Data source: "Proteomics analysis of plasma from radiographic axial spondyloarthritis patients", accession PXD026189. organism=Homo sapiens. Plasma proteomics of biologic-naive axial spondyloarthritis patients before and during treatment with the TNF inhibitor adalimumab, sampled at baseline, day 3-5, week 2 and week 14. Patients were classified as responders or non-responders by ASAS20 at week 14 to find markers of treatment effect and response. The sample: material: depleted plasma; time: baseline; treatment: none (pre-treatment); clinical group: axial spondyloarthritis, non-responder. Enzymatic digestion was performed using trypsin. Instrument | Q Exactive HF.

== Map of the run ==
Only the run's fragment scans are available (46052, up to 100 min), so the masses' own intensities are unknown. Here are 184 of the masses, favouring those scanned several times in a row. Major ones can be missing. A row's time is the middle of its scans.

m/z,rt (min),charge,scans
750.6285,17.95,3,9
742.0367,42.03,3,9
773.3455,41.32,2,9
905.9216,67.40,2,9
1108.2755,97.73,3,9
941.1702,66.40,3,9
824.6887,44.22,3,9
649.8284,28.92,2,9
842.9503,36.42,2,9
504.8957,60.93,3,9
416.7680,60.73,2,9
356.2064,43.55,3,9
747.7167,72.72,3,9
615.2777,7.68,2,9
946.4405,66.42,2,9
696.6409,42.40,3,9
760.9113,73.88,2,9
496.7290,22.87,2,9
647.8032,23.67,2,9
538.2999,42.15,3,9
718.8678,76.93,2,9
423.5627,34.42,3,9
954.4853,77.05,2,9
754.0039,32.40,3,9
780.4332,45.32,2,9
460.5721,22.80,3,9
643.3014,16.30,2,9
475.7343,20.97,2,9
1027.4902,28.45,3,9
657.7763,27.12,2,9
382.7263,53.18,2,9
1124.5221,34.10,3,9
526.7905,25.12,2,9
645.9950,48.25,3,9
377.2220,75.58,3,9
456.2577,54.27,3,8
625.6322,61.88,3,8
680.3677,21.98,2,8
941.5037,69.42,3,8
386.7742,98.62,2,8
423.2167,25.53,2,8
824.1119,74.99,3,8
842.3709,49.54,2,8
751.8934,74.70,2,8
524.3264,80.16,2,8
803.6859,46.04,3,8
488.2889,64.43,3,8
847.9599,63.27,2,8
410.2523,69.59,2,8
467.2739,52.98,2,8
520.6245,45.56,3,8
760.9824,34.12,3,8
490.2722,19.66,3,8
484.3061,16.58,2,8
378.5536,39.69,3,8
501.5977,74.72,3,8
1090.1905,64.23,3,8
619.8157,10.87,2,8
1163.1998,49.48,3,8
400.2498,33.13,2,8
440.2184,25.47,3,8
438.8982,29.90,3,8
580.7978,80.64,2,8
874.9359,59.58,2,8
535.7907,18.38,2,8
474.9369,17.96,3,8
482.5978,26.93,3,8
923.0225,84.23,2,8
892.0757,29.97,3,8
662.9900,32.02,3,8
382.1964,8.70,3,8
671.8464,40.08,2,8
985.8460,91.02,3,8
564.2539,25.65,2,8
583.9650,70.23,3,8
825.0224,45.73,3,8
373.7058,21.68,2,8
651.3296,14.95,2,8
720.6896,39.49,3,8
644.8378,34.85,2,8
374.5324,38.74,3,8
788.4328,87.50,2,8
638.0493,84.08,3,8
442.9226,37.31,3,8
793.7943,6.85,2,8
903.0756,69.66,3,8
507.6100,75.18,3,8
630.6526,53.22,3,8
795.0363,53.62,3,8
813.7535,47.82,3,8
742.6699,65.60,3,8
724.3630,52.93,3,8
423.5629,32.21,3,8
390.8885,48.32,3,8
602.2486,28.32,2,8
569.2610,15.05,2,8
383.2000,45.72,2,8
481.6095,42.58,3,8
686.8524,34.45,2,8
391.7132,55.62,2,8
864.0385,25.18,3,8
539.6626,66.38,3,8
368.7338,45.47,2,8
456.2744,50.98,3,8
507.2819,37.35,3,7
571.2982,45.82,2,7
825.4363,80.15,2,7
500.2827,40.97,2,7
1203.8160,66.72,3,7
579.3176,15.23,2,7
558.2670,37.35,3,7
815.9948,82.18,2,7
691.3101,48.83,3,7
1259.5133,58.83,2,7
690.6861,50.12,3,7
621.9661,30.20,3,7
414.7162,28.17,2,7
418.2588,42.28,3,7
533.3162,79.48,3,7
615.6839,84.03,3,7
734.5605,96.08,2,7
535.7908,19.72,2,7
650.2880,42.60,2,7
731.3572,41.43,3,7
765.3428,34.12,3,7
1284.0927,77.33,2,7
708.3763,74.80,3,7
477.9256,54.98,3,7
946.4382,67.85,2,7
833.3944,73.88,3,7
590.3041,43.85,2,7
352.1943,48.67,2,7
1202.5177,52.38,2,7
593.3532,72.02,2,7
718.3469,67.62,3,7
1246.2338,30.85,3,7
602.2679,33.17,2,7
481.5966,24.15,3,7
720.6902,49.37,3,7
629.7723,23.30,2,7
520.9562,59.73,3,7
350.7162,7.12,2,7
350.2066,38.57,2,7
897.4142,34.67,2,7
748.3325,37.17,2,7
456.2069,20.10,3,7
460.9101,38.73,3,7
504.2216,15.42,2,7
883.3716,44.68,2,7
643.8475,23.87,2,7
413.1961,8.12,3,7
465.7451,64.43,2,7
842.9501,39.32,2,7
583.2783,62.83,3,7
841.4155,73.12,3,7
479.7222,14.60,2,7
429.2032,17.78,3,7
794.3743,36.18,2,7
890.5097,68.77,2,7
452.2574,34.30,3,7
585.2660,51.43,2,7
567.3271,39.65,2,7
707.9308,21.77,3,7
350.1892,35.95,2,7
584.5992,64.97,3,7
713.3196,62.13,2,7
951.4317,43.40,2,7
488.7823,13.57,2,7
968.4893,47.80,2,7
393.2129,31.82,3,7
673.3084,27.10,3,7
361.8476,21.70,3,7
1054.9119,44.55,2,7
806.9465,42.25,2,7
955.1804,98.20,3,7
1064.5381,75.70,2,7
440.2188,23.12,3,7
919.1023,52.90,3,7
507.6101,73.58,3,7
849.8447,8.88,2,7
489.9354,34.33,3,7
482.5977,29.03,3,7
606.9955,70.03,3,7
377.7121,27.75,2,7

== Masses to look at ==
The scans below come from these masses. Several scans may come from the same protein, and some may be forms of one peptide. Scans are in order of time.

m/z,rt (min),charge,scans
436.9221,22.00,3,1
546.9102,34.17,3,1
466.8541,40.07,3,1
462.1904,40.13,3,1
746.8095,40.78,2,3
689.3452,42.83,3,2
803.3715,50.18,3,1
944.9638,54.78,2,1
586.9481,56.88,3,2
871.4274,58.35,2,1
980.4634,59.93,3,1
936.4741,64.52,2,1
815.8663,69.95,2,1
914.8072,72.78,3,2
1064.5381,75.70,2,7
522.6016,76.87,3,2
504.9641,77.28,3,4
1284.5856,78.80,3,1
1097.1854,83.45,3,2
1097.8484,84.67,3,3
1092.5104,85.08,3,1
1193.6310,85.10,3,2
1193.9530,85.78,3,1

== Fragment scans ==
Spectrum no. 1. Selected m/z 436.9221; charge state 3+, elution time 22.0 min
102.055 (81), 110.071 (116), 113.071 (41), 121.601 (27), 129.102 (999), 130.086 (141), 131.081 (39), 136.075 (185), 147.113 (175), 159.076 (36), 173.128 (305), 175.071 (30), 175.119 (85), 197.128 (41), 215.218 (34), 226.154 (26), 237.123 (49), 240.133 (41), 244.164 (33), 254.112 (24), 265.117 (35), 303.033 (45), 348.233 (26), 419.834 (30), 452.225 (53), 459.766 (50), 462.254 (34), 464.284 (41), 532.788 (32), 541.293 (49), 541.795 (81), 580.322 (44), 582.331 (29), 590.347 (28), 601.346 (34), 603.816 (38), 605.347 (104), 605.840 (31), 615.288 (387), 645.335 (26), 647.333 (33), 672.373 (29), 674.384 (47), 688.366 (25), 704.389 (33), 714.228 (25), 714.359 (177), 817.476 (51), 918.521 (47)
Interpreted peaks:
129.102,y1-H2O+
130.086,y1-NH3+
136.075,Y immonium
147.113,y1+
459.766,y8++
462.254,y4+
532.788,y9-NH3++
541.293,y9++
590.347,y5+
605.347,y10++
704.389,y6+
817.476,y7+
918.521,y8+
Proposed sequence: VKYTLNKN[+0.9840]SLK
Est. probability: 95%
Protein: Apolipoprotein B-100 (APOB, P04114)

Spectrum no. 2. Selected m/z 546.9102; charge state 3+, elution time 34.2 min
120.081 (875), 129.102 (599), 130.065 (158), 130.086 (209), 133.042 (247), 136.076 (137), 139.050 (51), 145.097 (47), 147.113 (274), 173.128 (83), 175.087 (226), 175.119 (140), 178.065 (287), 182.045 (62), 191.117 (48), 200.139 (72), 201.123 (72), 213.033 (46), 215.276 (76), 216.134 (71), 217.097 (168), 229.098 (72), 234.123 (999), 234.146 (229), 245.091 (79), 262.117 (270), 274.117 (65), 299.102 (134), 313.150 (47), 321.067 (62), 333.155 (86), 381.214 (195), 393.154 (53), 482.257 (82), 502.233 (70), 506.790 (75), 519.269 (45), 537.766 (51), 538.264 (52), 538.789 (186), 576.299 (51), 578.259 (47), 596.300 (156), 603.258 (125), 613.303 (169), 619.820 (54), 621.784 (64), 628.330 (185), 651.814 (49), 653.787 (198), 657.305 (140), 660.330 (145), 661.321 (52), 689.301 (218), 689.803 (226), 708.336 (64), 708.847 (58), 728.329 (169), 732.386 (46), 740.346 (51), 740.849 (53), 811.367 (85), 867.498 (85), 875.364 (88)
Interpreted peaks:
120.081,F immonium
129.102,y1-H2O+
130.086,y1-NH3+
147.113,y1+
216.134,y2-H2O+
234.123,a2+
234.146,y2+
245.091,b2-NH3+
262.117,b2+
333.155,b3+
381.214,y3+
482.257,y4+
502.233,y8++
603.258,y10++
613.303,y5+
621.784,y11-CH4SO++
653.787,y11++
657.305,y12-CH4SO++
689.301,y12++
689.803,y12++ iso1
728.329,y6+
811.367,y7-CH4SO+
875.364,y7+
Proposed sequence: NFATSN[+0.9840]KM[+15.9949]DMTFSK
Est. probability: 95%
Protein: Apolipoprotein B-100 (APOB, P04114)

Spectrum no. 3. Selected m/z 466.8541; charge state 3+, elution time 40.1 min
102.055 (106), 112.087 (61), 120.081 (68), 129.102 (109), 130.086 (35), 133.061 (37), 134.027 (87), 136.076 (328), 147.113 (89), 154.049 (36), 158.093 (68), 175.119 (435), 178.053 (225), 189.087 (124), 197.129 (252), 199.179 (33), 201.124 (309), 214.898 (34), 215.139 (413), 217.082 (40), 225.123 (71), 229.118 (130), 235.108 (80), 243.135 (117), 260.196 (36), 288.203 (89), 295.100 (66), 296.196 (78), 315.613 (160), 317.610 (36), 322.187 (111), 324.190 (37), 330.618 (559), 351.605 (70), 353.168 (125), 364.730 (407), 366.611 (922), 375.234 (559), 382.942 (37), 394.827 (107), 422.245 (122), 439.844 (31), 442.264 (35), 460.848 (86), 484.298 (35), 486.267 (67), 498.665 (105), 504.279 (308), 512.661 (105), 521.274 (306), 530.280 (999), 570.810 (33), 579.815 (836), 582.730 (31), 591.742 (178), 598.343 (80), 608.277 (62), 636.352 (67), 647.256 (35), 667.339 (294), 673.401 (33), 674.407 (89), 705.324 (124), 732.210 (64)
Interpreted peaks:
102.055,E immonium
112.087,R-NH3 immonium
136.076,Y immonium
158.093,y1-NH3+
175.119,y1+
189.087,a2+
217.082,b2+
288.203,y2+
375.234,y3+
394.827,y9+++
460.848,precursor-H2O+++
486.267,y4-H2O+
504.279,y4+
582.730,y9-H2O++
591.742,y9++
647.256,y10-H2O++
667.339,y5+
732.210,b6+
Proposed sequence: SEYQADYESLR with a calcium ion in place of two protons (+37.947 Da); the site is not settled
Est. probability: 90%
Protein: Apolipoprotein B-100 (APOB, P04114)

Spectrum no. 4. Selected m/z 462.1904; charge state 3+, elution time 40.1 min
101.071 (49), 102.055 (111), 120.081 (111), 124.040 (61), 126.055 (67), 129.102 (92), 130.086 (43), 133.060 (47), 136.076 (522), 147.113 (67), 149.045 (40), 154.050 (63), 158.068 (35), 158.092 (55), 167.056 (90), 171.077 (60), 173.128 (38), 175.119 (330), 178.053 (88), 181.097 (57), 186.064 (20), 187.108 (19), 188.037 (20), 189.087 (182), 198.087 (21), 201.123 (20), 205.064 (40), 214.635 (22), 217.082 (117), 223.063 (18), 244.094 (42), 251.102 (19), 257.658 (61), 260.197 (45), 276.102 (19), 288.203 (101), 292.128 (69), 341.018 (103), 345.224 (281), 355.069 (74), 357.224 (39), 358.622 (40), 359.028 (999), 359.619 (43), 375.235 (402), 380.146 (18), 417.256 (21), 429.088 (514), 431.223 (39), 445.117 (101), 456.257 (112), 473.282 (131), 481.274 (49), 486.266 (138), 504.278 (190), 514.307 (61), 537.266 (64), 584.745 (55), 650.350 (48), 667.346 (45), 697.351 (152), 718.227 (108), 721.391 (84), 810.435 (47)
Against scan 3, this peptide measures about 13.99 Da lighter. The peaks in common include that scan's b2+, y1+, y2+, y3+, y4+ and y5+. Moved by the same mass, divided by the ion's charge: that scan's b6+ to 718.227, y9++ to 584.745.
Interpreted peaks:
101.071,Q immonium
102.055,E immonium
136.076,Y immonium
158.092,y1-NH3+
175.119,y1+
189.087,a2+
217.082,b2+
288.203,y2+
357.224,y3-H2O+
375.235,y3+
380.146,b3+
486.266,y4-H2O+
504.278,y4+
584.745,y9++
667.346,y5+
718.227,b6+
Proposed sequence: SEYQADYESLR, carrying an aluminium ion in place of three protons (+23.958 Da) at an undetermined site
Est. probability: 90%
Protein: Apolipoprotein B-100 (APOB, P04114)

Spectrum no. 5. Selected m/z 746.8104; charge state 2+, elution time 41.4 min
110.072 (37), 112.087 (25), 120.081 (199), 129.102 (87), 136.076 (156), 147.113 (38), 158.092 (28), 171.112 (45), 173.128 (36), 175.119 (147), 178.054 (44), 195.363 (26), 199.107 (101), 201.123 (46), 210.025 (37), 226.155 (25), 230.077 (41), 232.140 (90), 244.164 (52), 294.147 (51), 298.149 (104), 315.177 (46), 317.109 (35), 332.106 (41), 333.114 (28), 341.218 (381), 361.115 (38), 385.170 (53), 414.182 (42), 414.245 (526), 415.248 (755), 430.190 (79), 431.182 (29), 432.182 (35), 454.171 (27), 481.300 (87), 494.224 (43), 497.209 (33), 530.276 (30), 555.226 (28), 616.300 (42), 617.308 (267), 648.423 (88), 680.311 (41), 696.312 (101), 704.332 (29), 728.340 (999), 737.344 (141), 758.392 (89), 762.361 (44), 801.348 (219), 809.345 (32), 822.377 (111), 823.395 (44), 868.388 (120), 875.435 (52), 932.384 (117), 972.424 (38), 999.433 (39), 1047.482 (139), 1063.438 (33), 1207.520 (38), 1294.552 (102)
Interpreted peaks:
129.102,y1-H2O+
136.076,Y immonium
147.113,y1+
173.128,a2+
201.123,b2+
294.147,y2+
430.190,b4+
494.224,y4+
737.344,y7-CH4SO+
801.348,y7+
868.388,y8-CH4SO+
932.384,y8+
1063.438,y9+
Proposed sequence: LSNDMMGSYAEM[+15.9949]K
Est. probability: 90%
Protein: Apolipoprotein B-100 (APOB, P04114)
Probably co-isolated: TPSC[+57.0215]GDIC[+57.0215]NFPPK (2+), giving b2+ 199.107, y2+ 244.164, y3+ 341.218, y6+ 762.361, y10+ 1207.520, y11+ 1294.552

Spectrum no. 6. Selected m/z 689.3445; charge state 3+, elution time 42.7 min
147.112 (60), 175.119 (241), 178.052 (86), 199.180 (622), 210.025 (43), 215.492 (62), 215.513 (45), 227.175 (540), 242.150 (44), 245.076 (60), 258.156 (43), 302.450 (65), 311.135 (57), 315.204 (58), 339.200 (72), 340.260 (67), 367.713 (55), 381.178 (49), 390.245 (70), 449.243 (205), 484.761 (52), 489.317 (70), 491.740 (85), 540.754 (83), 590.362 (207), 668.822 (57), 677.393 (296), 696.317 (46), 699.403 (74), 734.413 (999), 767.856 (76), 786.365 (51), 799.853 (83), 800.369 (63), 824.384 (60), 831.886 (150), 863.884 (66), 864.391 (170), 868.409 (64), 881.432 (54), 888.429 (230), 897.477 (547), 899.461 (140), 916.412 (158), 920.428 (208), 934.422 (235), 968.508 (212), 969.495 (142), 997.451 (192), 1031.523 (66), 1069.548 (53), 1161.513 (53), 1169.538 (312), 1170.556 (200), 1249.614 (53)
Interpreted peaks: none made
Proposed sequence: unknown

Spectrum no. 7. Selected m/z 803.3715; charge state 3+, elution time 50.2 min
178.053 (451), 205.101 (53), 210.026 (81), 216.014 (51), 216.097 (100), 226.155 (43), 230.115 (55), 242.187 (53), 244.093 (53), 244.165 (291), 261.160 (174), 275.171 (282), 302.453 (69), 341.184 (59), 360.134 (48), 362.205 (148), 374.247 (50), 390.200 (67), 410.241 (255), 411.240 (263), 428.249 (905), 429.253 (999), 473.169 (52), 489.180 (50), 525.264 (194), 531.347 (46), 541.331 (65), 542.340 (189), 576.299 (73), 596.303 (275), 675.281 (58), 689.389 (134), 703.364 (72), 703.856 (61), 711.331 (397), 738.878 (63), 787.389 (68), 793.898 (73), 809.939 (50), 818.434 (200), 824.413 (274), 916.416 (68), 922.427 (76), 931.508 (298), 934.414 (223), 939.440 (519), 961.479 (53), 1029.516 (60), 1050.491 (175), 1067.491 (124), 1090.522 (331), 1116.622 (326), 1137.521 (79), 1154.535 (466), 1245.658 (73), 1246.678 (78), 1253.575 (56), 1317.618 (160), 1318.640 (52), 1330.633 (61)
Interpreted peaks:
242.187,b2+
362.205,y3+
525.264,y4+
596.303,y5+
711.331,y6+
824.413,y7+
922.427,y8-NH3+
939.440,y8+
961.479,b8+
1050.491,y9-NH3+
1067.491,y9+
1090.522,b9+
1137.521,y10-NH3+
1154.535,y10+
1253.575,b10+
1317.618,y11+
Proposed sequence: LKTQFN[+0.9840]NNEYSQDLDAYNTK picked at isotope +1
Est. probability: 70%
Other possibilities: LKTQ[+0.9840]FNNNEYSQDLDAYNTK picked at isotope +1 20%
Protein: Apolipoprotein B-100 (APOB, P04114)

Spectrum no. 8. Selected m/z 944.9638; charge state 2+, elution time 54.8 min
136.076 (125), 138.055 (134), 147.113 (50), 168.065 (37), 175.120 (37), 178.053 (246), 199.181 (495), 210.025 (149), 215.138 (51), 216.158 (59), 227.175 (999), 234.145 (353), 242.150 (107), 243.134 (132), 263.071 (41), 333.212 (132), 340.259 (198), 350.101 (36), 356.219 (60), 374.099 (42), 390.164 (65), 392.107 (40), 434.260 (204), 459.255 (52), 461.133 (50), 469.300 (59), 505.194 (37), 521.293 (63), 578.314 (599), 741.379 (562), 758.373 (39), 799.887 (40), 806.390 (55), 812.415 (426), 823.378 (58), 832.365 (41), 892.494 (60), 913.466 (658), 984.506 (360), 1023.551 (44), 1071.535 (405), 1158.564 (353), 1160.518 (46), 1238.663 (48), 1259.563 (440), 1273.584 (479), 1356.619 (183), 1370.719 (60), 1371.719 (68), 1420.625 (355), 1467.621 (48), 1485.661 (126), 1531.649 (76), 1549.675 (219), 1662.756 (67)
Interpreted peaks:
136.076,Y immonium
147.113,y1+
199.181,a2+
215.138,int LQ[+0.9840]-CO
227.175,b2+
234.145,y2+
243.134,int LQ[+0.9840]
263.071,int M[+15.9949]D
333.212,y3+
340.259,b3+
350.101,int M[+15.9949]DS
356.219,int LLQ[+0.9840]
434.260,y4+
469.300,b4+
505.194,int LQ[+0.9840]M[+15.9949]D
521.293,y5+
578.314,y6+
741.379,y7+
812.415,y8+
823.378,y16-NH3++
913.466,y9+
984.506,y10+
1071.535,y11+
1158.564,y12+
1273.584,y13+
1356.619,y14-CH4SO+
1420.625,y14+
1485.661,y15-CH4SO+
1531.649,y15-H2O+
1549.675,y15+
1662.756,y16+
Proposed sequence: LLLQ[+0.9840]M[+15.9949]DSSATAYGSTVSK
Est. probability: 99%
Protein: Apolipoprotein B-100 (APOB, P04114)

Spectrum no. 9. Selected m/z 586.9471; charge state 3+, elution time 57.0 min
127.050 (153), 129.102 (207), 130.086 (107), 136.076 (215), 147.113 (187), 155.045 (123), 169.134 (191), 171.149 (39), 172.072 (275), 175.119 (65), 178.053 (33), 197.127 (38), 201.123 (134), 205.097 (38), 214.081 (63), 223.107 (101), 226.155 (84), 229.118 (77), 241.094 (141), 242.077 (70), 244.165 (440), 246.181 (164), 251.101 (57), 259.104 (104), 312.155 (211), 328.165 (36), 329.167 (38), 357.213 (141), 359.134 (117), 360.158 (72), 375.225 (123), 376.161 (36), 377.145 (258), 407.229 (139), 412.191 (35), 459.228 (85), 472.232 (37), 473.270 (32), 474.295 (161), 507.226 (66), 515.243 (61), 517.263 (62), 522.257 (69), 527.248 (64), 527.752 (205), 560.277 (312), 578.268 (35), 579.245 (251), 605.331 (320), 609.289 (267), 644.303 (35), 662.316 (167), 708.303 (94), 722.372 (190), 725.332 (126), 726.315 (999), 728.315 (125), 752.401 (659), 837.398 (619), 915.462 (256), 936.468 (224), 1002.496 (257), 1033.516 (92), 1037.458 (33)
Interpreted peaks:
129.102,y1-H2O+
130.086,y1-NH3+
136.076,Y immonium
147.113,y1+
169.134,int PV-CO
197.127,int PV
201.123,int LS
226.155,y2-H2O+
229.118,int DL
244.165,y2+
312.155,int PVD
360.158,b3-NH3+
407.229,y3+
412.191,b7++
515.243,b5-CH4SO+
517.263,y9++
522.257,y4+
579.245,b5+
609.289,y5+
662.316,b6-CH4SO+
708.303,b6-H2O+
722.372,y6+
726.315,b6+
837.398,y7+
936.468,y8+
1033.516,y9+
1037.458,b9+
Proposed sequence: KM[+15.9949]TSN[+0.9840]FPVDLSDYPK
Est. probability: 95%
Protein: Apolipoprotein B-100 (APOB, P04114)

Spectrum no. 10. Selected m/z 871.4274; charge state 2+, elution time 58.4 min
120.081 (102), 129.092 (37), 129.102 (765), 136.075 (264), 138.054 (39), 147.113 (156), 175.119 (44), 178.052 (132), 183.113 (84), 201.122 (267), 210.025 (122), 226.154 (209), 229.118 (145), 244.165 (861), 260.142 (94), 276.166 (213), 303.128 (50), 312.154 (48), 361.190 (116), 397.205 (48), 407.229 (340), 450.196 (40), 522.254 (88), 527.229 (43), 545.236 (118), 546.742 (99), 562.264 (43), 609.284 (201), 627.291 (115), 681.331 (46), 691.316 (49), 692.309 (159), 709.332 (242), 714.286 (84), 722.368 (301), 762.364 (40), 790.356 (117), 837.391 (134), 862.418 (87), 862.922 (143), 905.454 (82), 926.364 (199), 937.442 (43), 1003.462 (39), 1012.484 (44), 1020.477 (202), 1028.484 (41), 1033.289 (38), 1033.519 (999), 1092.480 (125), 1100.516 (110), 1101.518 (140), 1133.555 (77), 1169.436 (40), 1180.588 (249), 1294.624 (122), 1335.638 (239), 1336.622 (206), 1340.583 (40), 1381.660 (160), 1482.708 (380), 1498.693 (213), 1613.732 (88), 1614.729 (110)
Against scan 9, the neutral mass is about 16.98 Da lighter. Shared peaks include that scan's y1+, y2+, y3+, y4+, y5+, y6+, y7+ and y9+. Moved by the same mass: scan 9's b5+ to 562.264, b6+ to 709.332, b9+ to 1020.477.
Interpreted peaks:
120.081,F immonium
129.102,y1-H2O+
136.075,Y immonium
147.113,y1+
183.113,int LS-H2O
201.122,int LS
226.154,y2-H2O+
229.118,int DL
244.165,y2+
260.142,b2+
303.128,int TSN
312.154,int PVD
361.190,b3+
407.229,y3+
450.196,int TSNF
522.254,y4+
545.236,b5-NH3+
562.264,b5+
609.284,y5+
691.316,b6-H2O+
692.309,b6-NH3+
709.332,b6+
722.368,y6+
837.391,y7+
862.418,precursor-H2O++
862.922,precursor-H2O++ iso1
905.454,b8+
1003.462,b9-NH3+
1020.477,b9+
1033.519,y9+
1133.555,b10+
1180.588,y10+
1294.624,y11+
1381.660,y12+
1482.708,y13+
1498.693,b13+
1613.732,y14+
1614.729,y14+ iso1
Proposed sequence: KMTSNFPVDLSDYPK
Est. probability: 99%
Protein: Apolipoprotein B-100 (APOB, P04114)

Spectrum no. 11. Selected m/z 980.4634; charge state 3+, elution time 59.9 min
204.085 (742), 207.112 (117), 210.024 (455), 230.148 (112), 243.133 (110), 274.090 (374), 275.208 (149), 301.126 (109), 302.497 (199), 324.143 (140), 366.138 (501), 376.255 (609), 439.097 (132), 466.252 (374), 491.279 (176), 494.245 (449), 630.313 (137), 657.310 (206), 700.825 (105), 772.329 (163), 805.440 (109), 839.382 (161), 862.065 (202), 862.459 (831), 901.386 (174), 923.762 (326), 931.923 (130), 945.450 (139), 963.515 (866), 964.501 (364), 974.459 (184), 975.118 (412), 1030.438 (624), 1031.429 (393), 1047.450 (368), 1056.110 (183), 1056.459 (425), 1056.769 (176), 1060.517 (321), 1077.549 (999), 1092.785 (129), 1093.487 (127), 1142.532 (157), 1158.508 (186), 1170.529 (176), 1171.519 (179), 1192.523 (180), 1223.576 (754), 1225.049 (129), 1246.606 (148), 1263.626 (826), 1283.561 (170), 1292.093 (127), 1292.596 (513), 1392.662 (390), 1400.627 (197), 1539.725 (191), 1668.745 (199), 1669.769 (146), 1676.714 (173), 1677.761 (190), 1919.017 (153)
Interpreted peaks:
230.148,int TK
243.133,int IE
275.208,y2+
301.126,int HY
324.143,int WH
376.255,y3+
466.252,a4+
491.279,y4+
494.245,b4+
657.310,b5+
700.825,b11++
772.329,b6+
805.440,y7+
862.459,y8+
901.386,b7+
923.762,y22+++
931.923,b14++
963.515,y9+
974.459,precursor-H2O+++
1030.438,b8+
1060.517,y10-NH3+
1077.549,y10+
1158.508,b9+
1223.576,y20++
1225.049,b20++
1246.606,y11-NH3+
1263.626,y11+
1292.093,y21++
1392.662,y12+
1400.627,b11+
1539.725,y13+
Proposed sequence: VAWHYDEEKIEFEWNTGTNVDTKK
Est. probability: 99%
Protein: Apolipoprotein B-100 (APOB, P04114)

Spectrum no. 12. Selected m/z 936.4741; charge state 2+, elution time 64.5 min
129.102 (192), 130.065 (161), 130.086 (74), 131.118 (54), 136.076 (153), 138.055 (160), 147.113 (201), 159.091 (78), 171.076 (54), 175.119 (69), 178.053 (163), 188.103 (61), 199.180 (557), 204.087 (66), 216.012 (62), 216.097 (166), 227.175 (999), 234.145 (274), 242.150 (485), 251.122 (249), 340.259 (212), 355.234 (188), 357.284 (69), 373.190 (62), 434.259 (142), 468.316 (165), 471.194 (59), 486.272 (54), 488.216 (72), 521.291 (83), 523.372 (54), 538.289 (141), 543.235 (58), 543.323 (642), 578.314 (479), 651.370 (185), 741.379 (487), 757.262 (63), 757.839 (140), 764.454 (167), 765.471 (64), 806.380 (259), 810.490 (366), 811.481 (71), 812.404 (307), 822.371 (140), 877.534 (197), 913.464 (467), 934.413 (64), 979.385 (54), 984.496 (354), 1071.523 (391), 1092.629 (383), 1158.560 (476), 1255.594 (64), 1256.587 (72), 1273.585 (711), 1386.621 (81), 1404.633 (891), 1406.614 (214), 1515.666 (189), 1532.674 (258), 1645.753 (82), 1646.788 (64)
Relative to scan 8, the neutral mass is about 16.98 Da lighter. Shared peaks include that scan's y6+, y7+, y8+, y9+, y10+, y11+, y12+ and y13+. Shifted by that mass: scan 8's y15+ to 1532.674, y16+ to 1645.753.
Interpreted peaks:
129.102,y1-H2O+
130.086,y1-NH3+
136.076,Y immonium
147.113,y1+
199.180,a2+
227.175,b2+
234.145,y2+
242.150,int LQ
340.259,b3+
355.234,int LLQ
373.190,int LQM
434.259,y4+
468.316,b4+
486.272,int LLQM
488.216,int LQMD
521.291,y5+
578.314,y6+
741.379,y7+
757.839,y15-H2O++
812.404,y8+
913.464,y9+
984.496,y10+
1071.523,y11+
1158.560,y12+
1255.594,y13-H2O+
1256.587,y13-H2O+ iso1
1273.585,y13+
1386.621,y14-H2O+
1404.633,y14+
1515.666,y15-NH3+
1532.674,y15+
1645.753,y16+
Proposed sequence: LLLQMDSSATAYGSTVSK
Est. probability: 99%
Protein: Apolipoprotein B-100 (APOB, P04114)

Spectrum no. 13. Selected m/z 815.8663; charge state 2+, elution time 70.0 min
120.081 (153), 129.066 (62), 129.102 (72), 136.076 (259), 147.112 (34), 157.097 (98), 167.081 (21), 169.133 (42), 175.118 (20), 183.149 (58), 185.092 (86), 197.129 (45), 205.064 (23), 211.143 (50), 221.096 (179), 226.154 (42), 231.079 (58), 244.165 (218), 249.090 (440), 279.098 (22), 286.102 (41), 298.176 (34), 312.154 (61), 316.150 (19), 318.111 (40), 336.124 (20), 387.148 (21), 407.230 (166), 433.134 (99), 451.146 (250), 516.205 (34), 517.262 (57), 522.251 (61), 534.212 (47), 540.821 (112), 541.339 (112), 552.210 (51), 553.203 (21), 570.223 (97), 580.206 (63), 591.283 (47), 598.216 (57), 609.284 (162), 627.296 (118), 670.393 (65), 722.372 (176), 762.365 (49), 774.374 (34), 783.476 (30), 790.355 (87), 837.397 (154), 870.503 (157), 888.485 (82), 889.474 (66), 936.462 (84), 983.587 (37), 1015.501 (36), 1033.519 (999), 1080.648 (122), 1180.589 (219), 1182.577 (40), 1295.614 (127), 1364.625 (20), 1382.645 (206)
Compared with scan 9, the neutral mass is about 128.10 Da lighter. The peaks in common include scan 9's y3+, y4+, y5+, y6+, y7+, y8+, y9+ and y9++. Moved by the same mass: scan 9's b5+ to 451.146 (b4+ here), b6+ to 598.216 (b5+ here).
Interpreted peaks:
120.081,F immonium
129.102,y1-H2O+
136.076,Y immonium
147.112,y1+
169.133,int PV-CO
185.092,b2-CH4SO+
197.129,int PV
221.096,a2+
226.154,y2-H2O+
231.079,b2-H2O+
244.165,y2+
249.090,b2+
279.098,int DY
312.154,int PVD
316.150,int DLS
318.111,b3-H2O+
336.124,b3+
387.148,b4-CH4SO+
407.230,y3+
433.134,b4-H2O+
451.146,b4+
517.262,y9++
522.251,y4+
570.223,a5+
580.206,b5-H2O+
591.283,y5-H2O+
598.216,b5+
609.284,y5+
627.296,int PVDLSD
722.372,y6+
837.397,y7+
936.462,y8+
1015.501,y9-H2O+
1033.519,y9+
1180.589,y10+
1295.614,y11+
1364.625,y12-H2O+
1382.645,y12+
Proposed sequence: M[+15.9949]TSN[+0.9840]FPVDLSDYPK
Est. probability: 99%
Protein: Apolipoprotein B-100 (APOB, P04114)

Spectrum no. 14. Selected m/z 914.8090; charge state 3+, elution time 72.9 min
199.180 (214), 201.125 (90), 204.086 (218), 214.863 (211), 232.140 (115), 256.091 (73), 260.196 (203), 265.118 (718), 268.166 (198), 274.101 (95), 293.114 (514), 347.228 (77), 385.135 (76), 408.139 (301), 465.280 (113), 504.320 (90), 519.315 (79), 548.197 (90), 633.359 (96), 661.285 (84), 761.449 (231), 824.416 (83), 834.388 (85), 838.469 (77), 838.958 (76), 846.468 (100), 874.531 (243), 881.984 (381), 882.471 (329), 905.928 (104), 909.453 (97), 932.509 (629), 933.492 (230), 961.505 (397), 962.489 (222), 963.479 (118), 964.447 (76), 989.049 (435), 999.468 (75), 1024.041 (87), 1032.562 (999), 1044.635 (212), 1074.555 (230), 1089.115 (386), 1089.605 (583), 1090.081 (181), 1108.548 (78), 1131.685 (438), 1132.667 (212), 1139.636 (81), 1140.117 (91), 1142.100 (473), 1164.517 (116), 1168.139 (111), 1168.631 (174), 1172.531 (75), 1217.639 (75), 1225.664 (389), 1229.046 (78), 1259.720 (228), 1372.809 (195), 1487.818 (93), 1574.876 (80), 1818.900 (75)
Interpreted peaks:
201.125,y4-NH3++
256.091,int DGT-H2O
260.196,y2+
265.118,a2+
274.101,int DGT
293.114,b2+
347.228,y3+
408.139,b3+
519.315,y5+
548.197,b5-H2O+
633.359,y6+
661.285,b6-H2O+
761.449,y7+
838.469,y16++
874.531,y8+
881.984,y17++
932.509,y18++
989.049,y19++
1024.041,y20-NH3++
1032.562,y20++
1044.635,y10+
1089.115,y21++
1131.685,y11+
1139.636,y22++
1168.139,y23++
1168.631,y23++ iso1
1225.664,y24++
1259.720,y12+
1372.809,y13+
1487.818,y14+
1574.876,y15+
Proposed sequence: YEDGTLSLTSTSDLQSGIIKNTASLK
Est. probability: 99%
Protein: Apolipoprotein B-100 (APOB, P04114)

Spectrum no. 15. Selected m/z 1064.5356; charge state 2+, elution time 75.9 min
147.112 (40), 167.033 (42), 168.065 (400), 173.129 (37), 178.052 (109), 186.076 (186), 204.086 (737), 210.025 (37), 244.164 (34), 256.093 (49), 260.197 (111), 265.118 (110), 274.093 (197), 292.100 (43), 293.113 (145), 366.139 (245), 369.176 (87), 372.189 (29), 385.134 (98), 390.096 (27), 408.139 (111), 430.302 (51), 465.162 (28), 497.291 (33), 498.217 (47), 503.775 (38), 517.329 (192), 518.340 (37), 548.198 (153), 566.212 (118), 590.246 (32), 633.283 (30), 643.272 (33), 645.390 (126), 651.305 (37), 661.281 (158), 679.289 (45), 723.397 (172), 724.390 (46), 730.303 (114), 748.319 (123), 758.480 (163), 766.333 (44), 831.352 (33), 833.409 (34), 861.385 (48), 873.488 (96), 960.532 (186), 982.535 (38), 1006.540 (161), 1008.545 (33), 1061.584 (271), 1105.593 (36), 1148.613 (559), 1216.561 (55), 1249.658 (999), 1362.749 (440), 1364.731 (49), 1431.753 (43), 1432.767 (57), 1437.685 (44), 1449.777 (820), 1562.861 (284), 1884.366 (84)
Against scan 14, the neutral mass is about 614.35 Da lighter. The peaks in common include that scan's b2+, b3+ and y2+. Shifted by that mass: that scan's y11+ to 517.329 (y5+ here), y14+ to 873.488 (y8+ here), y15+ to 960.532 (y9+ here).
Interpreted peaks:
147.112,y1+
260.197,y2+
265.118,a2+
293.113,b2+
408.139,b3+
430.302,y4+
465.162,b4+
517.329,y5+
548.198,b5-H2O+
566.212,b5+
645.390,y6+
661.281,b6-H2O+
679.289,b6+
748.319,b7-H2O+
758.480,y7+
766.333,b7+
861.385,b8-H2O+
873.488,y8+
960.532,y9+
1061.584,y10+
1148.613,y11+
1249.658,y12+
1362.749,y13+
1431.753,y14-H2O+
1432.767,y14-NH3+
1449.777,y14+
1562.861,y15+
Proposed sequence: YEDGTLSLTSTSDLQSGIIK
Est. probability: 99%
Protein: Apolipoprotein B-100 (APOB, P04114)

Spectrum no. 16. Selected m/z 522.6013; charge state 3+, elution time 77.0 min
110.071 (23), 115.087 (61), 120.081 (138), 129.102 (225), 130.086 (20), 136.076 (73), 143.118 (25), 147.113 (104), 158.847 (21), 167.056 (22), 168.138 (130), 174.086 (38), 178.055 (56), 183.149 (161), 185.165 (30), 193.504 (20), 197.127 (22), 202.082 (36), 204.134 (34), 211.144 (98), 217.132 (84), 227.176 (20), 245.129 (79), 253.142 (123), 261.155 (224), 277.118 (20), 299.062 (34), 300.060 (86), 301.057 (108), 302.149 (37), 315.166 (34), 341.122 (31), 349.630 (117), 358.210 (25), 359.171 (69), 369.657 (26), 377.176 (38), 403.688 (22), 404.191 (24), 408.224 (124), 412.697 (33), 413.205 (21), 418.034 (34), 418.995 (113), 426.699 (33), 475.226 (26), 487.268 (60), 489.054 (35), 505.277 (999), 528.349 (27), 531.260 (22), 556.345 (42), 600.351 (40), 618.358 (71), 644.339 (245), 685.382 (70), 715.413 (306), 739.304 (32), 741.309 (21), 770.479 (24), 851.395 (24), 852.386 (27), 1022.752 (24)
Interpreted peaks:
120.081,F immonium
129.102,y1-H2O+
130.086,y1-NH3+
147.113,y1+
174.086,a2+
183.149,int IP-CO
202.082,b2+
204.134,y2+
211.144,int IP
217.132,int PF-CO
245.129,int PF
253.142,y5++
261.155,y3+
302.149,int PFG
315.166,b3+
358.210,y7++
359.171,int PFGG
369.657,b6++
408.224,y4+
505.277,y5+
528.349,a5+
531.260,b9++
556.345,b5+
618.358,y6+
715.413,y7+
Proposed sequence: NSLKIEIPLPFGGK with an iron(III) ion in place of three protons (+52.911 Da) (unlocalised)
Est. probability: 90%
Protein: Apolipoprotein B-100 (APOB, P04114)

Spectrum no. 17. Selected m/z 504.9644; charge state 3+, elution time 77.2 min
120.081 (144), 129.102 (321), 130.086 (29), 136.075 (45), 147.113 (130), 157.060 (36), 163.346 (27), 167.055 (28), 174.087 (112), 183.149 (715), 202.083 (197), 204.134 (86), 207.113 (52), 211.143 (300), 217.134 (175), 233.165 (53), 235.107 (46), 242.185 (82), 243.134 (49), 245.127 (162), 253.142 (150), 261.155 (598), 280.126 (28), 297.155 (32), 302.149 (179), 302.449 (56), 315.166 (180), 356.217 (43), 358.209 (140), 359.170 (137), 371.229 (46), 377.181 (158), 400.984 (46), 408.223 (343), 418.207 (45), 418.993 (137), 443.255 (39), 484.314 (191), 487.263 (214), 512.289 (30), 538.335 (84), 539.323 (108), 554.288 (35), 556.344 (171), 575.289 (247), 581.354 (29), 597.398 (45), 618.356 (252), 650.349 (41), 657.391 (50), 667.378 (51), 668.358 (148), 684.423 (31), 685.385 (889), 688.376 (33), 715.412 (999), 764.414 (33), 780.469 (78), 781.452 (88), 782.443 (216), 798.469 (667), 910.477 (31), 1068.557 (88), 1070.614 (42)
Compared with scan 16, the neutral mass is about 52.91 Da lighter. Recurring here: that scan's y1+, y2+, y3+, y4+, y5++, y6+, y7+ and y7++.
Interpreted peaks:
120.081,F immonium
129.102,y1-H2O+
130.086,y1-NH3+
147.113,y1+
174.087,a2+
183.149,int IP-CO
202.083,b2+
204.134,y2+
211.143,int IP
217.134,int PF-CO
242.185,int LK
243.134,int IE
245.127,int PF
253.142,y5++
261.155,y3+
297.155,b3-H2O+
302.149,int PFG
315.166,b3+
356.217,int IEI
358.209,y7++
359.170,int PFGG
371.229,int KIE
408.223,y4+
484.314,int LKIE
512.289,int PLPFG
538.335,b5-H2O+
539.323,b5-NH3+
556.344,b5+
618.356,y6+
657.391,a6+
667.378,b6-H2O+
668.358,b6-NH3+
685.385,b6+
715.412,y7+
798.469,b7+
1070.614,y10+
Proposed sequence: NSLKIEIPLPFGGK
Est. probability: 99%
Protein: Apolipoprotein B-100 (APOB, P04114)

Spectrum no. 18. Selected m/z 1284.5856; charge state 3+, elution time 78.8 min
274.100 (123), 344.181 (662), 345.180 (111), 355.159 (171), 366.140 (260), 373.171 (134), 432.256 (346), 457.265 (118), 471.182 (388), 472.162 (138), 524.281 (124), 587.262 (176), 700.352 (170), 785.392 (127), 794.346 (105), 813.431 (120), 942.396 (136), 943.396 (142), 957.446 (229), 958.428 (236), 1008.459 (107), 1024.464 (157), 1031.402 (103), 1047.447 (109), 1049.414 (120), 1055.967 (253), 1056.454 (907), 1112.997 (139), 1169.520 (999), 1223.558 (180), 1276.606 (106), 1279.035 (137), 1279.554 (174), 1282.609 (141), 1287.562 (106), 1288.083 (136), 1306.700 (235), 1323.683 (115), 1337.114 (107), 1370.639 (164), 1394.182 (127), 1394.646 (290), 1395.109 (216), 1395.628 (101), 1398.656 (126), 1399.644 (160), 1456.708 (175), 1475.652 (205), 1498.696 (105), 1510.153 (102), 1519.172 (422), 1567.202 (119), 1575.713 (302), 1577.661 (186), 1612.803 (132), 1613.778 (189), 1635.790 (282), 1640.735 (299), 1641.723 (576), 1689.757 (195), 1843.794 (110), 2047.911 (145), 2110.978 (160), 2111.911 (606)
Interpreted peaks:
274.100,b3+
355.159,b4-H2O+
373.171,b4+
432.256,y4+
587.262,b6+
700.352,b7+
794.346,y7+
813.431,b8+
957.446,y16++
1008.459,y9+
1223.558,y22++
1287.562,y23++
1337.114,y24++
1370.639,y12+
1394.646,y25++
1567.202,y28-H2O++
1635.790,y14+
Proposed sequence: ADSVVDLLSYN[+0.9840]VQGSGETTYDHKNTFTLSC[+57.0215]DGSLR picked at isotope +1
Est. probability: 75%
Other possibilities: ADSVVDLLSYN[+0.9840]VQ[+0.9840]GSGETTYDHKNTFTLSC[+57.0215]DGSLR 10%
Protein: Apolipoprotein B-100 (APOB, P04114)

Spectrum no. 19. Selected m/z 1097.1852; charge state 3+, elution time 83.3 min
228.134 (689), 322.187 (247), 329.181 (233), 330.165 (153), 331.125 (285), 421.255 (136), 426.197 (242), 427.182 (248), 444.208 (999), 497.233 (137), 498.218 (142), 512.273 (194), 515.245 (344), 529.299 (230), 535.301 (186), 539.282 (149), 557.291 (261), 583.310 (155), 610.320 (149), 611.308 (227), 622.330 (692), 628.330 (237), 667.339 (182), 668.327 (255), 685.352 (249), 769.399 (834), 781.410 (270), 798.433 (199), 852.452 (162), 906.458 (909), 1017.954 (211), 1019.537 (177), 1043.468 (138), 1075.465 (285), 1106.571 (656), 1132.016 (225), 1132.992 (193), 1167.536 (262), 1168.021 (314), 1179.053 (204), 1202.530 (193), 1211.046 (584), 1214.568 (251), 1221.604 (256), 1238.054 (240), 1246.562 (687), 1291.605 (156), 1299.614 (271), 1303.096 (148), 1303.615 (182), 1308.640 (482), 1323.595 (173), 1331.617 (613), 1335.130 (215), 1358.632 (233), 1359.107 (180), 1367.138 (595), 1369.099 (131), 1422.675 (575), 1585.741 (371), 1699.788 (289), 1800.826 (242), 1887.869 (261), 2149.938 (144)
Interpreted peaks:
228.134,b2+
322.187,y2+
329.181,b3+
330.165,int TDI
331.125,int NTD
421.255,y3+
426.197,b4-H2O+
427.182,b4-NH3+
444.208,b4+
529.299,a5+
535.301,y4+
539.282,b5-H2O+
557.291,b5+
610.320,b6-H2O+
611.308,y10++
622.330,y5+
628.330,b6+
667.339,b7-H2O+
668.327,b7-NH3+
685.352,b7+
769.399,y6+
781.410,b8-NH3+
798.433,b8+
852.452,b9-NH3+
906.458,y7+
1017.954,y17++
1019.537,y8+
1043.468,y18-CH4SO++
1075.465,y18++
1106.571,y9+
1132.016,y19++
1167.536,y20++
1202.530,y21-NH3++
1211.046,y21++
1214.568,y22-CH4SO++
1221.604,y10+
1238.054,y22-NH3++
1246.562,y22++
1291.605,y11-NH3+
1299.614,y24-CH4SO++
1303.096,y23++
1308.640,y11+
1331.617,y24++
1335.130,y25-CH4SO++
1358.632,y25-NH3++
1367.138,y25++
1422.675,y12+
1585.741,y13+
1699.788,y14+
1800.826,y15+
1887.869,y16+
2149.938,y18+
Proposed sequence: LNTDIAGLASAIDM[+15.9949]STNYNSDSLHFSNVFR
Est. probability: 99%
Protein: Apolipoprotein B-100 (APOB, P04114)

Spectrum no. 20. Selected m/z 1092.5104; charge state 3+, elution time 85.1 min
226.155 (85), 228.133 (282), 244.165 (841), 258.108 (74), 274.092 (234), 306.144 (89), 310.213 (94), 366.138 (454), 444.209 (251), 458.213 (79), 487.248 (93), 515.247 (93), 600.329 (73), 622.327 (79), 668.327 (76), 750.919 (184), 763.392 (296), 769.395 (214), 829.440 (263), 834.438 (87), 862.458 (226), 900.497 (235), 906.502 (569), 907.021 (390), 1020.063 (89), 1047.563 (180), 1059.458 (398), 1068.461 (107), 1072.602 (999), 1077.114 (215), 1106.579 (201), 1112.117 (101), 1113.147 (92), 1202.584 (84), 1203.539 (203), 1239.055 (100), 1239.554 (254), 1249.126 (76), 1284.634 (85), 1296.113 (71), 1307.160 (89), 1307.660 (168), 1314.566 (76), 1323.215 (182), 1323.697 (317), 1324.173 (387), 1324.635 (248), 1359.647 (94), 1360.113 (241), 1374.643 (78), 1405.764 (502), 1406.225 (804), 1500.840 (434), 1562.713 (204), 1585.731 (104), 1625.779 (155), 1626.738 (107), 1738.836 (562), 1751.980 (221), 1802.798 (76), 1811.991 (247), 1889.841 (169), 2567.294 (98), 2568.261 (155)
Relative to scan 19, the neutral mass is about 14.02 Da lighter. The peaks in common include that scan's b2+, b4+, y5+, y6+ and y9+. Shifted by that mass, divided by the ion's charge: that scan's y18++ to 1068.461, y22++ to 1239.554, y25++ to 1360.113.
Interpreted peaks:
228.133,b2+
444.209,b4+
622.327,y5+
668.327,b7-NH3+
769.395,y6+
1059.458,y18-H2O++
1068.461,y18++
1106.579,y9+
1239.554,y22++
1296.113,y23++
1360.113,y25++
1802.798,y15+
1889.841,y16+
Proposed sequence: LNTDIAGLASAIDMSTN[+0.9840]YN[+0.9840]SDSLHFSNVFR
Est. probability: 80%
Protein: Apolipoprotein B-100 (APOB, P04114), if the peptide is right

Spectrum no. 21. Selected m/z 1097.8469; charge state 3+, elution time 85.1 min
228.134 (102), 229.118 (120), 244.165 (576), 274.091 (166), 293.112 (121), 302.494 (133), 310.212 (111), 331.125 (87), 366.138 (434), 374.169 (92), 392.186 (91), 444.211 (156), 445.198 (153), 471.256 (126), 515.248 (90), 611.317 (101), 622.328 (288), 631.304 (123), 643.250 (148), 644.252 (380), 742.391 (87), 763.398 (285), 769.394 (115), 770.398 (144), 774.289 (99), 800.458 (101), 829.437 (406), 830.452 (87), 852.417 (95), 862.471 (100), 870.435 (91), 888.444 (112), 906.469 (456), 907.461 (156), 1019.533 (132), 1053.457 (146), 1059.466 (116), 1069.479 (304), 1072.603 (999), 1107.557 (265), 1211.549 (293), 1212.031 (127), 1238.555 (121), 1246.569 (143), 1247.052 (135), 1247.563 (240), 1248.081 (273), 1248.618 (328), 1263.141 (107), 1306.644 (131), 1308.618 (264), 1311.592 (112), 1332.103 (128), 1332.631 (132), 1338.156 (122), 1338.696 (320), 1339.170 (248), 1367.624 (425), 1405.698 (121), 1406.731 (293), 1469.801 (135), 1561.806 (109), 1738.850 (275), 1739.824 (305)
Interpreted peaks:
228.134,b2+
331.125,int NTD
444.211,b4+
622.328,y5+
769.394,y6+
770.398,y6+ iso1
888.444,y7-H2O+
906.469,y7+
1019.533,y8+
1211.549,y21++
1238.555,y22-NH3++
1247.052,y22++
1247.563,y22++ iso1
1308.618,y11+
1332.103,y24++
1338.696,b14-CH4SO+
1367.624,y25++
Proposed sequence: LNTDIAGLASAIDM[+15.9949]STN[+0.9840]YNSDSLHFSNVFR picked at isotope +1
Est. probability: 70%
Other possibilities: LN[+0.9840]TDIAGLASAIDM[+15.9949]STNYN[+0.9840]SDSLHFSNVFR 10%; LN[+0.9840]TDIAGLASAIDM[+15.9949]STN[+0.9840]YNSDSLHFSNVFR 5%
Protein: Apolipoprotein B-100 (APOB, P04114)

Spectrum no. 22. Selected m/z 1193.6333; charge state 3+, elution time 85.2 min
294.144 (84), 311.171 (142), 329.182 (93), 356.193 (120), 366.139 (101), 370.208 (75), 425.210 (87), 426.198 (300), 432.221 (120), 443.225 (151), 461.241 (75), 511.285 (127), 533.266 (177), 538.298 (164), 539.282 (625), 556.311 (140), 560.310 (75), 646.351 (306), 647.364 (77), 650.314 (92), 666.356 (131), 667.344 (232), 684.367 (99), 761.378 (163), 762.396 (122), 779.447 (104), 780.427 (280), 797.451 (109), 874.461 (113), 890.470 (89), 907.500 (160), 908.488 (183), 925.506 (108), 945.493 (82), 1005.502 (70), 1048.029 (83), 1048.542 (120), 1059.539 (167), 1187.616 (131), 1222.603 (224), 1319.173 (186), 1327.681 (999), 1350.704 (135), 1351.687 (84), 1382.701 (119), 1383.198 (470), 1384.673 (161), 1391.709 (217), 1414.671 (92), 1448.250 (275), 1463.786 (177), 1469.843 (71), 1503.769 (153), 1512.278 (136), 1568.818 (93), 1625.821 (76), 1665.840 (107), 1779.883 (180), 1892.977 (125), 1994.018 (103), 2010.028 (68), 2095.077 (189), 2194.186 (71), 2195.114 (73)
Interpreted peaks:
311.171,b3-H2O+
329.182,b3+
356.193,int NLQ
370.208,int QLQ
425.210,b4-H2O+
426.198,b4-NH3+
432.221,y4+
443.225,b4+
461.241,int PYSL
533.266,y5+
538.298,b5-H2O+
539.282,b5-NH3+
556.311,b5+
560.310,int PYSLV
646.351,y6+
666.356,b6-H2O+
667.344,b6-NH3+
684.367,b6+
761.378,y7+
779.447,b7-H2O+
780.427,b7-NH3+
797.451,b7+
874.461,y8+
907.500,b8-H2O+
908.488,b8-NH3+
925.506,b8+
945.493,y9+
1048.029,y19++
1059.539,y10+
1187.616,precursor-H2O+++
1222.603,y11+
1319.173,y24-NH3++
1327.681,y24++
1350.704,y12+
1382.701,y25-H2O++
1383.198,y25-NH3++
1391.709,y25++
1448.250,y26++
1463.786,y13+
1503.769,y27-NH3++
1512.278,y27++
1568.818,y28++
1625.821,y29++
1665.840,y15+
1779.883,y16+
1892.977,y17+
1994.018,y18+
2095.077,y19+
Proposed sequence: QTVNLQLQPYSLVTTLNSDLKYNALDLTNNGK
Est. probability: 99%
Protein: Apolipoprotein B-100 (APOB, P04114)

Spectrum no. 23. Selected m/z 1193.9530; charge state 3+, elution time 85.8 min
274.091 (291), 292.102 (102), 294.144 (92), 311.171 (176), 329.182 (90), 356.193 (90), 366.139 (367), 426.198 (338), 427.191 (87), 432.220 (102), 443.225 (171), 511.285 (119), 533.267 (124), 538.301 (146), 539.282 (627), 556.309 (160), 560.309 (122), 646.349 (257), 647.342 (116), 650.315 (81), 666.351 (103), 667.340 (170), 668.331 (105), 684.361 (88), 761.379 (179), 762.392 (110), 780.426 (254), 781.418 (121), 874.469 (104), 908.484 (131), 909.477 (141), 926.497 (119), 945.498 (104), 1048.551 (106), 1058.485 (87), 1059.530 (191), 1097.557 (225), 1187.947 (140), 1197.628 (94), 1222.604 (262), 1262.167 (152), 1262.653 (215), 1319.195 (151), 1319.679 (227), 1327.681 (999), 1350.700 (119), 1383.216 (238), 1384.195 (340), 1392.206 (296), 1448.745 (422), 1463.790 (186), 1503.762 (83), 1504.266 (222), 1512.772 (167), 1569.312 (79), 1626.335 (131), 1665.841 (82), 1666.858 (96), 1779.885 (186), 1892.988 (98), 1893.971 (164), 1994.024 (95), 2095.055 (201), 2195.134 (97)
Against scan 22, this peptide measures about 0.96 Da heavier. Shared peaks include that scan's y12+, y13+, y15+, y16+, y17+, y18+, y19+ and y24++. Moved by the same mass, divided by the ion's charge: that scan's y25++ to 1392.206, y26++ to 1448.745, y27++ to 1512.772, y28++ to 1569.312, y29++ to 1626.335.
Interpreted peaks:
311.171,b3-H2O+
329.182,b3+
356.193,int NLQ
426.198,b4-NH3+
432.220,y4+
443.225,b4+
533.267,y5+
538.301,b5-H2O+
539.282,b5-NH3+
556.309,b5+
560.309,int PYSLV
646.349,y6+
666.351,b6-H2O+
667.340,b6-NH3+
684.361,b6+
761.379,y7+
780.426,b7-NH3+
874.469,y8+
908.484,b8-H2O+
909.477,b8-NH3+
926.497,b8+
945.498,y9+
1059.530,y10+
1097.557,y20++
1187.947,precursor-H2O+++
1197.628,y22++
1222.604,y11+
1327.681,y24++
1350.700,y12+
1383.216,y25-H2O++
1392.206,y25++
1448.745,y26++
1463.790,y13+
1503.762,y27-H2O++
1504.266,y27-NH3++
1512.772,y27++
1569.312,y28++
1626.335,y29++
1665.841,y15+
1666.858,y30-H2O++
1779.885,y16+
1892.988,y17+
1994.024,y18+
2095.055,y19+
Proposed sequence: QTVNLQLQ[+0.9840]PYSLVTTLNSDLKYNALDLTNNGK
Est. probability: 98%
Protein: Apolipoprotein B-100 (APOB, P04114)

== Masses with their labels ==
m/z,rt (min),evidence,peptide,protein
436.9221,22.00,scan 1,VKYTLNKN[+0.9840]SLK,APOB
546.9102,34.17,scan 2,NFATSN[+0.9840]KM[+15.9949]DMTFSK,APOB
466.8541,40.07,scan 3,SEYQADYESLR with a calcium ion in place of two protons (+37.947 Da) (unlocalised),APOB
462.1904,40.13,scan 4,"SEYQADYESLR and an aluminium ion in place of three protons (+23.958 Da), position not fixed by the fragments",APOB
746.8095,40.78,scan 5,LSNDMMGSYAEM[+15.9949]K,APOB
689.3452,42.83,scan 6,unknown,-
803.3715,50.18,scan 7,LKTQFN[+0.9840]NNEYSQDLDAYNTK picked at isotope +1 (uncertain),APOB
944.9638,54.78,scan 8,LLLQ[+0.9840]M[+15.9949]DSSATAYGSTVSK,APOB
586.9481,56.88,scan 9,KM[+15.9949]TSN[+0.9840]FPVDLSDYPK,APOB
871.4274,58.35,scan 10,KMTSNFPVDLSDYPK,APOB
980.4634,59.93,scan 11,VAWHYDEEKIEFEWNTGTNVDTKK,APOB
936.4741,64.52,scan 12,LLLQMDSSATAYGSTVSK,APOB
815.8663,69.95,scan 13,M[+15.9949]TSN[+0.9840]FPVDLSDYPK,APOB
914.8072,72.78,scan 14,YEDGTLSLTSTSDLQSGIIKNTASLK,APOB
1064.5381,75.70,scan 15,YEDGTLSLTSTSDLQSGIIK,APOB
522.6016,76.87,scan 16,"NSLKIEIPLPFGGK and an iron(III) ion in place of three protons (+52.911 Da), position not fixed by the fragments",APOB
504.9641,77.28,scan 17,NSLKIEIPLPFGGK,APOB
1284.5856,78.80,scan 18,ADSVVDLLSYN[+0.9840]VQGSGETTYDHKNTFTLSC[+57.0215]DGSLR picked at isotope +1 (uncertain),APOB
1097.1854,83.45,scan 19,LNTDIAGLASAIDM[+15.9949]STNYNSDSLHFSNVFR,APOB
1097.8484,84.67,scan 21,LNTDIAGLASAIDM[+15.9949]STN[+0.9840]YNSDSLHFSNVFR picked at isotope +1 (modification uncertain),APOB
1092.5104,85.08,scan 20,LNTDIAGLASAIDMSTN[+0.9840]YN[+0.9840]SDSLHFSNVFR (uncertain),"APOB, if the peptide is right"
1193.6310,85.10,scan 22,QTVNLQLQPYSLVTTLNSDLKYNALDLTNNGK,APOB
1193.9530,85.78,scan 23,QTVNLQLQ[+0.9840]PYSLVTTLNSDLKYNALDLTNNGK,APOB

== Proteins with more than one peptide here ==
- Scans 1, 2, 3, 4, 5, 7, 8, 9, 10, 11, 12, 13, 14, 15, 16, 17, 18, 19, 21, 22 and 23: 15 peptides of Apolipoprotein B-100 (APOB, P04114). These scans cover residues 1146-1163, 1165-1202, 1285-1305, 1393-1427, 1537-1562, 1580-1593, 1600-1610, 1738-1750, 1782-1813, 1868-1897 and 1983-2002 of its 4563 residues. Scan 20 may belong here too.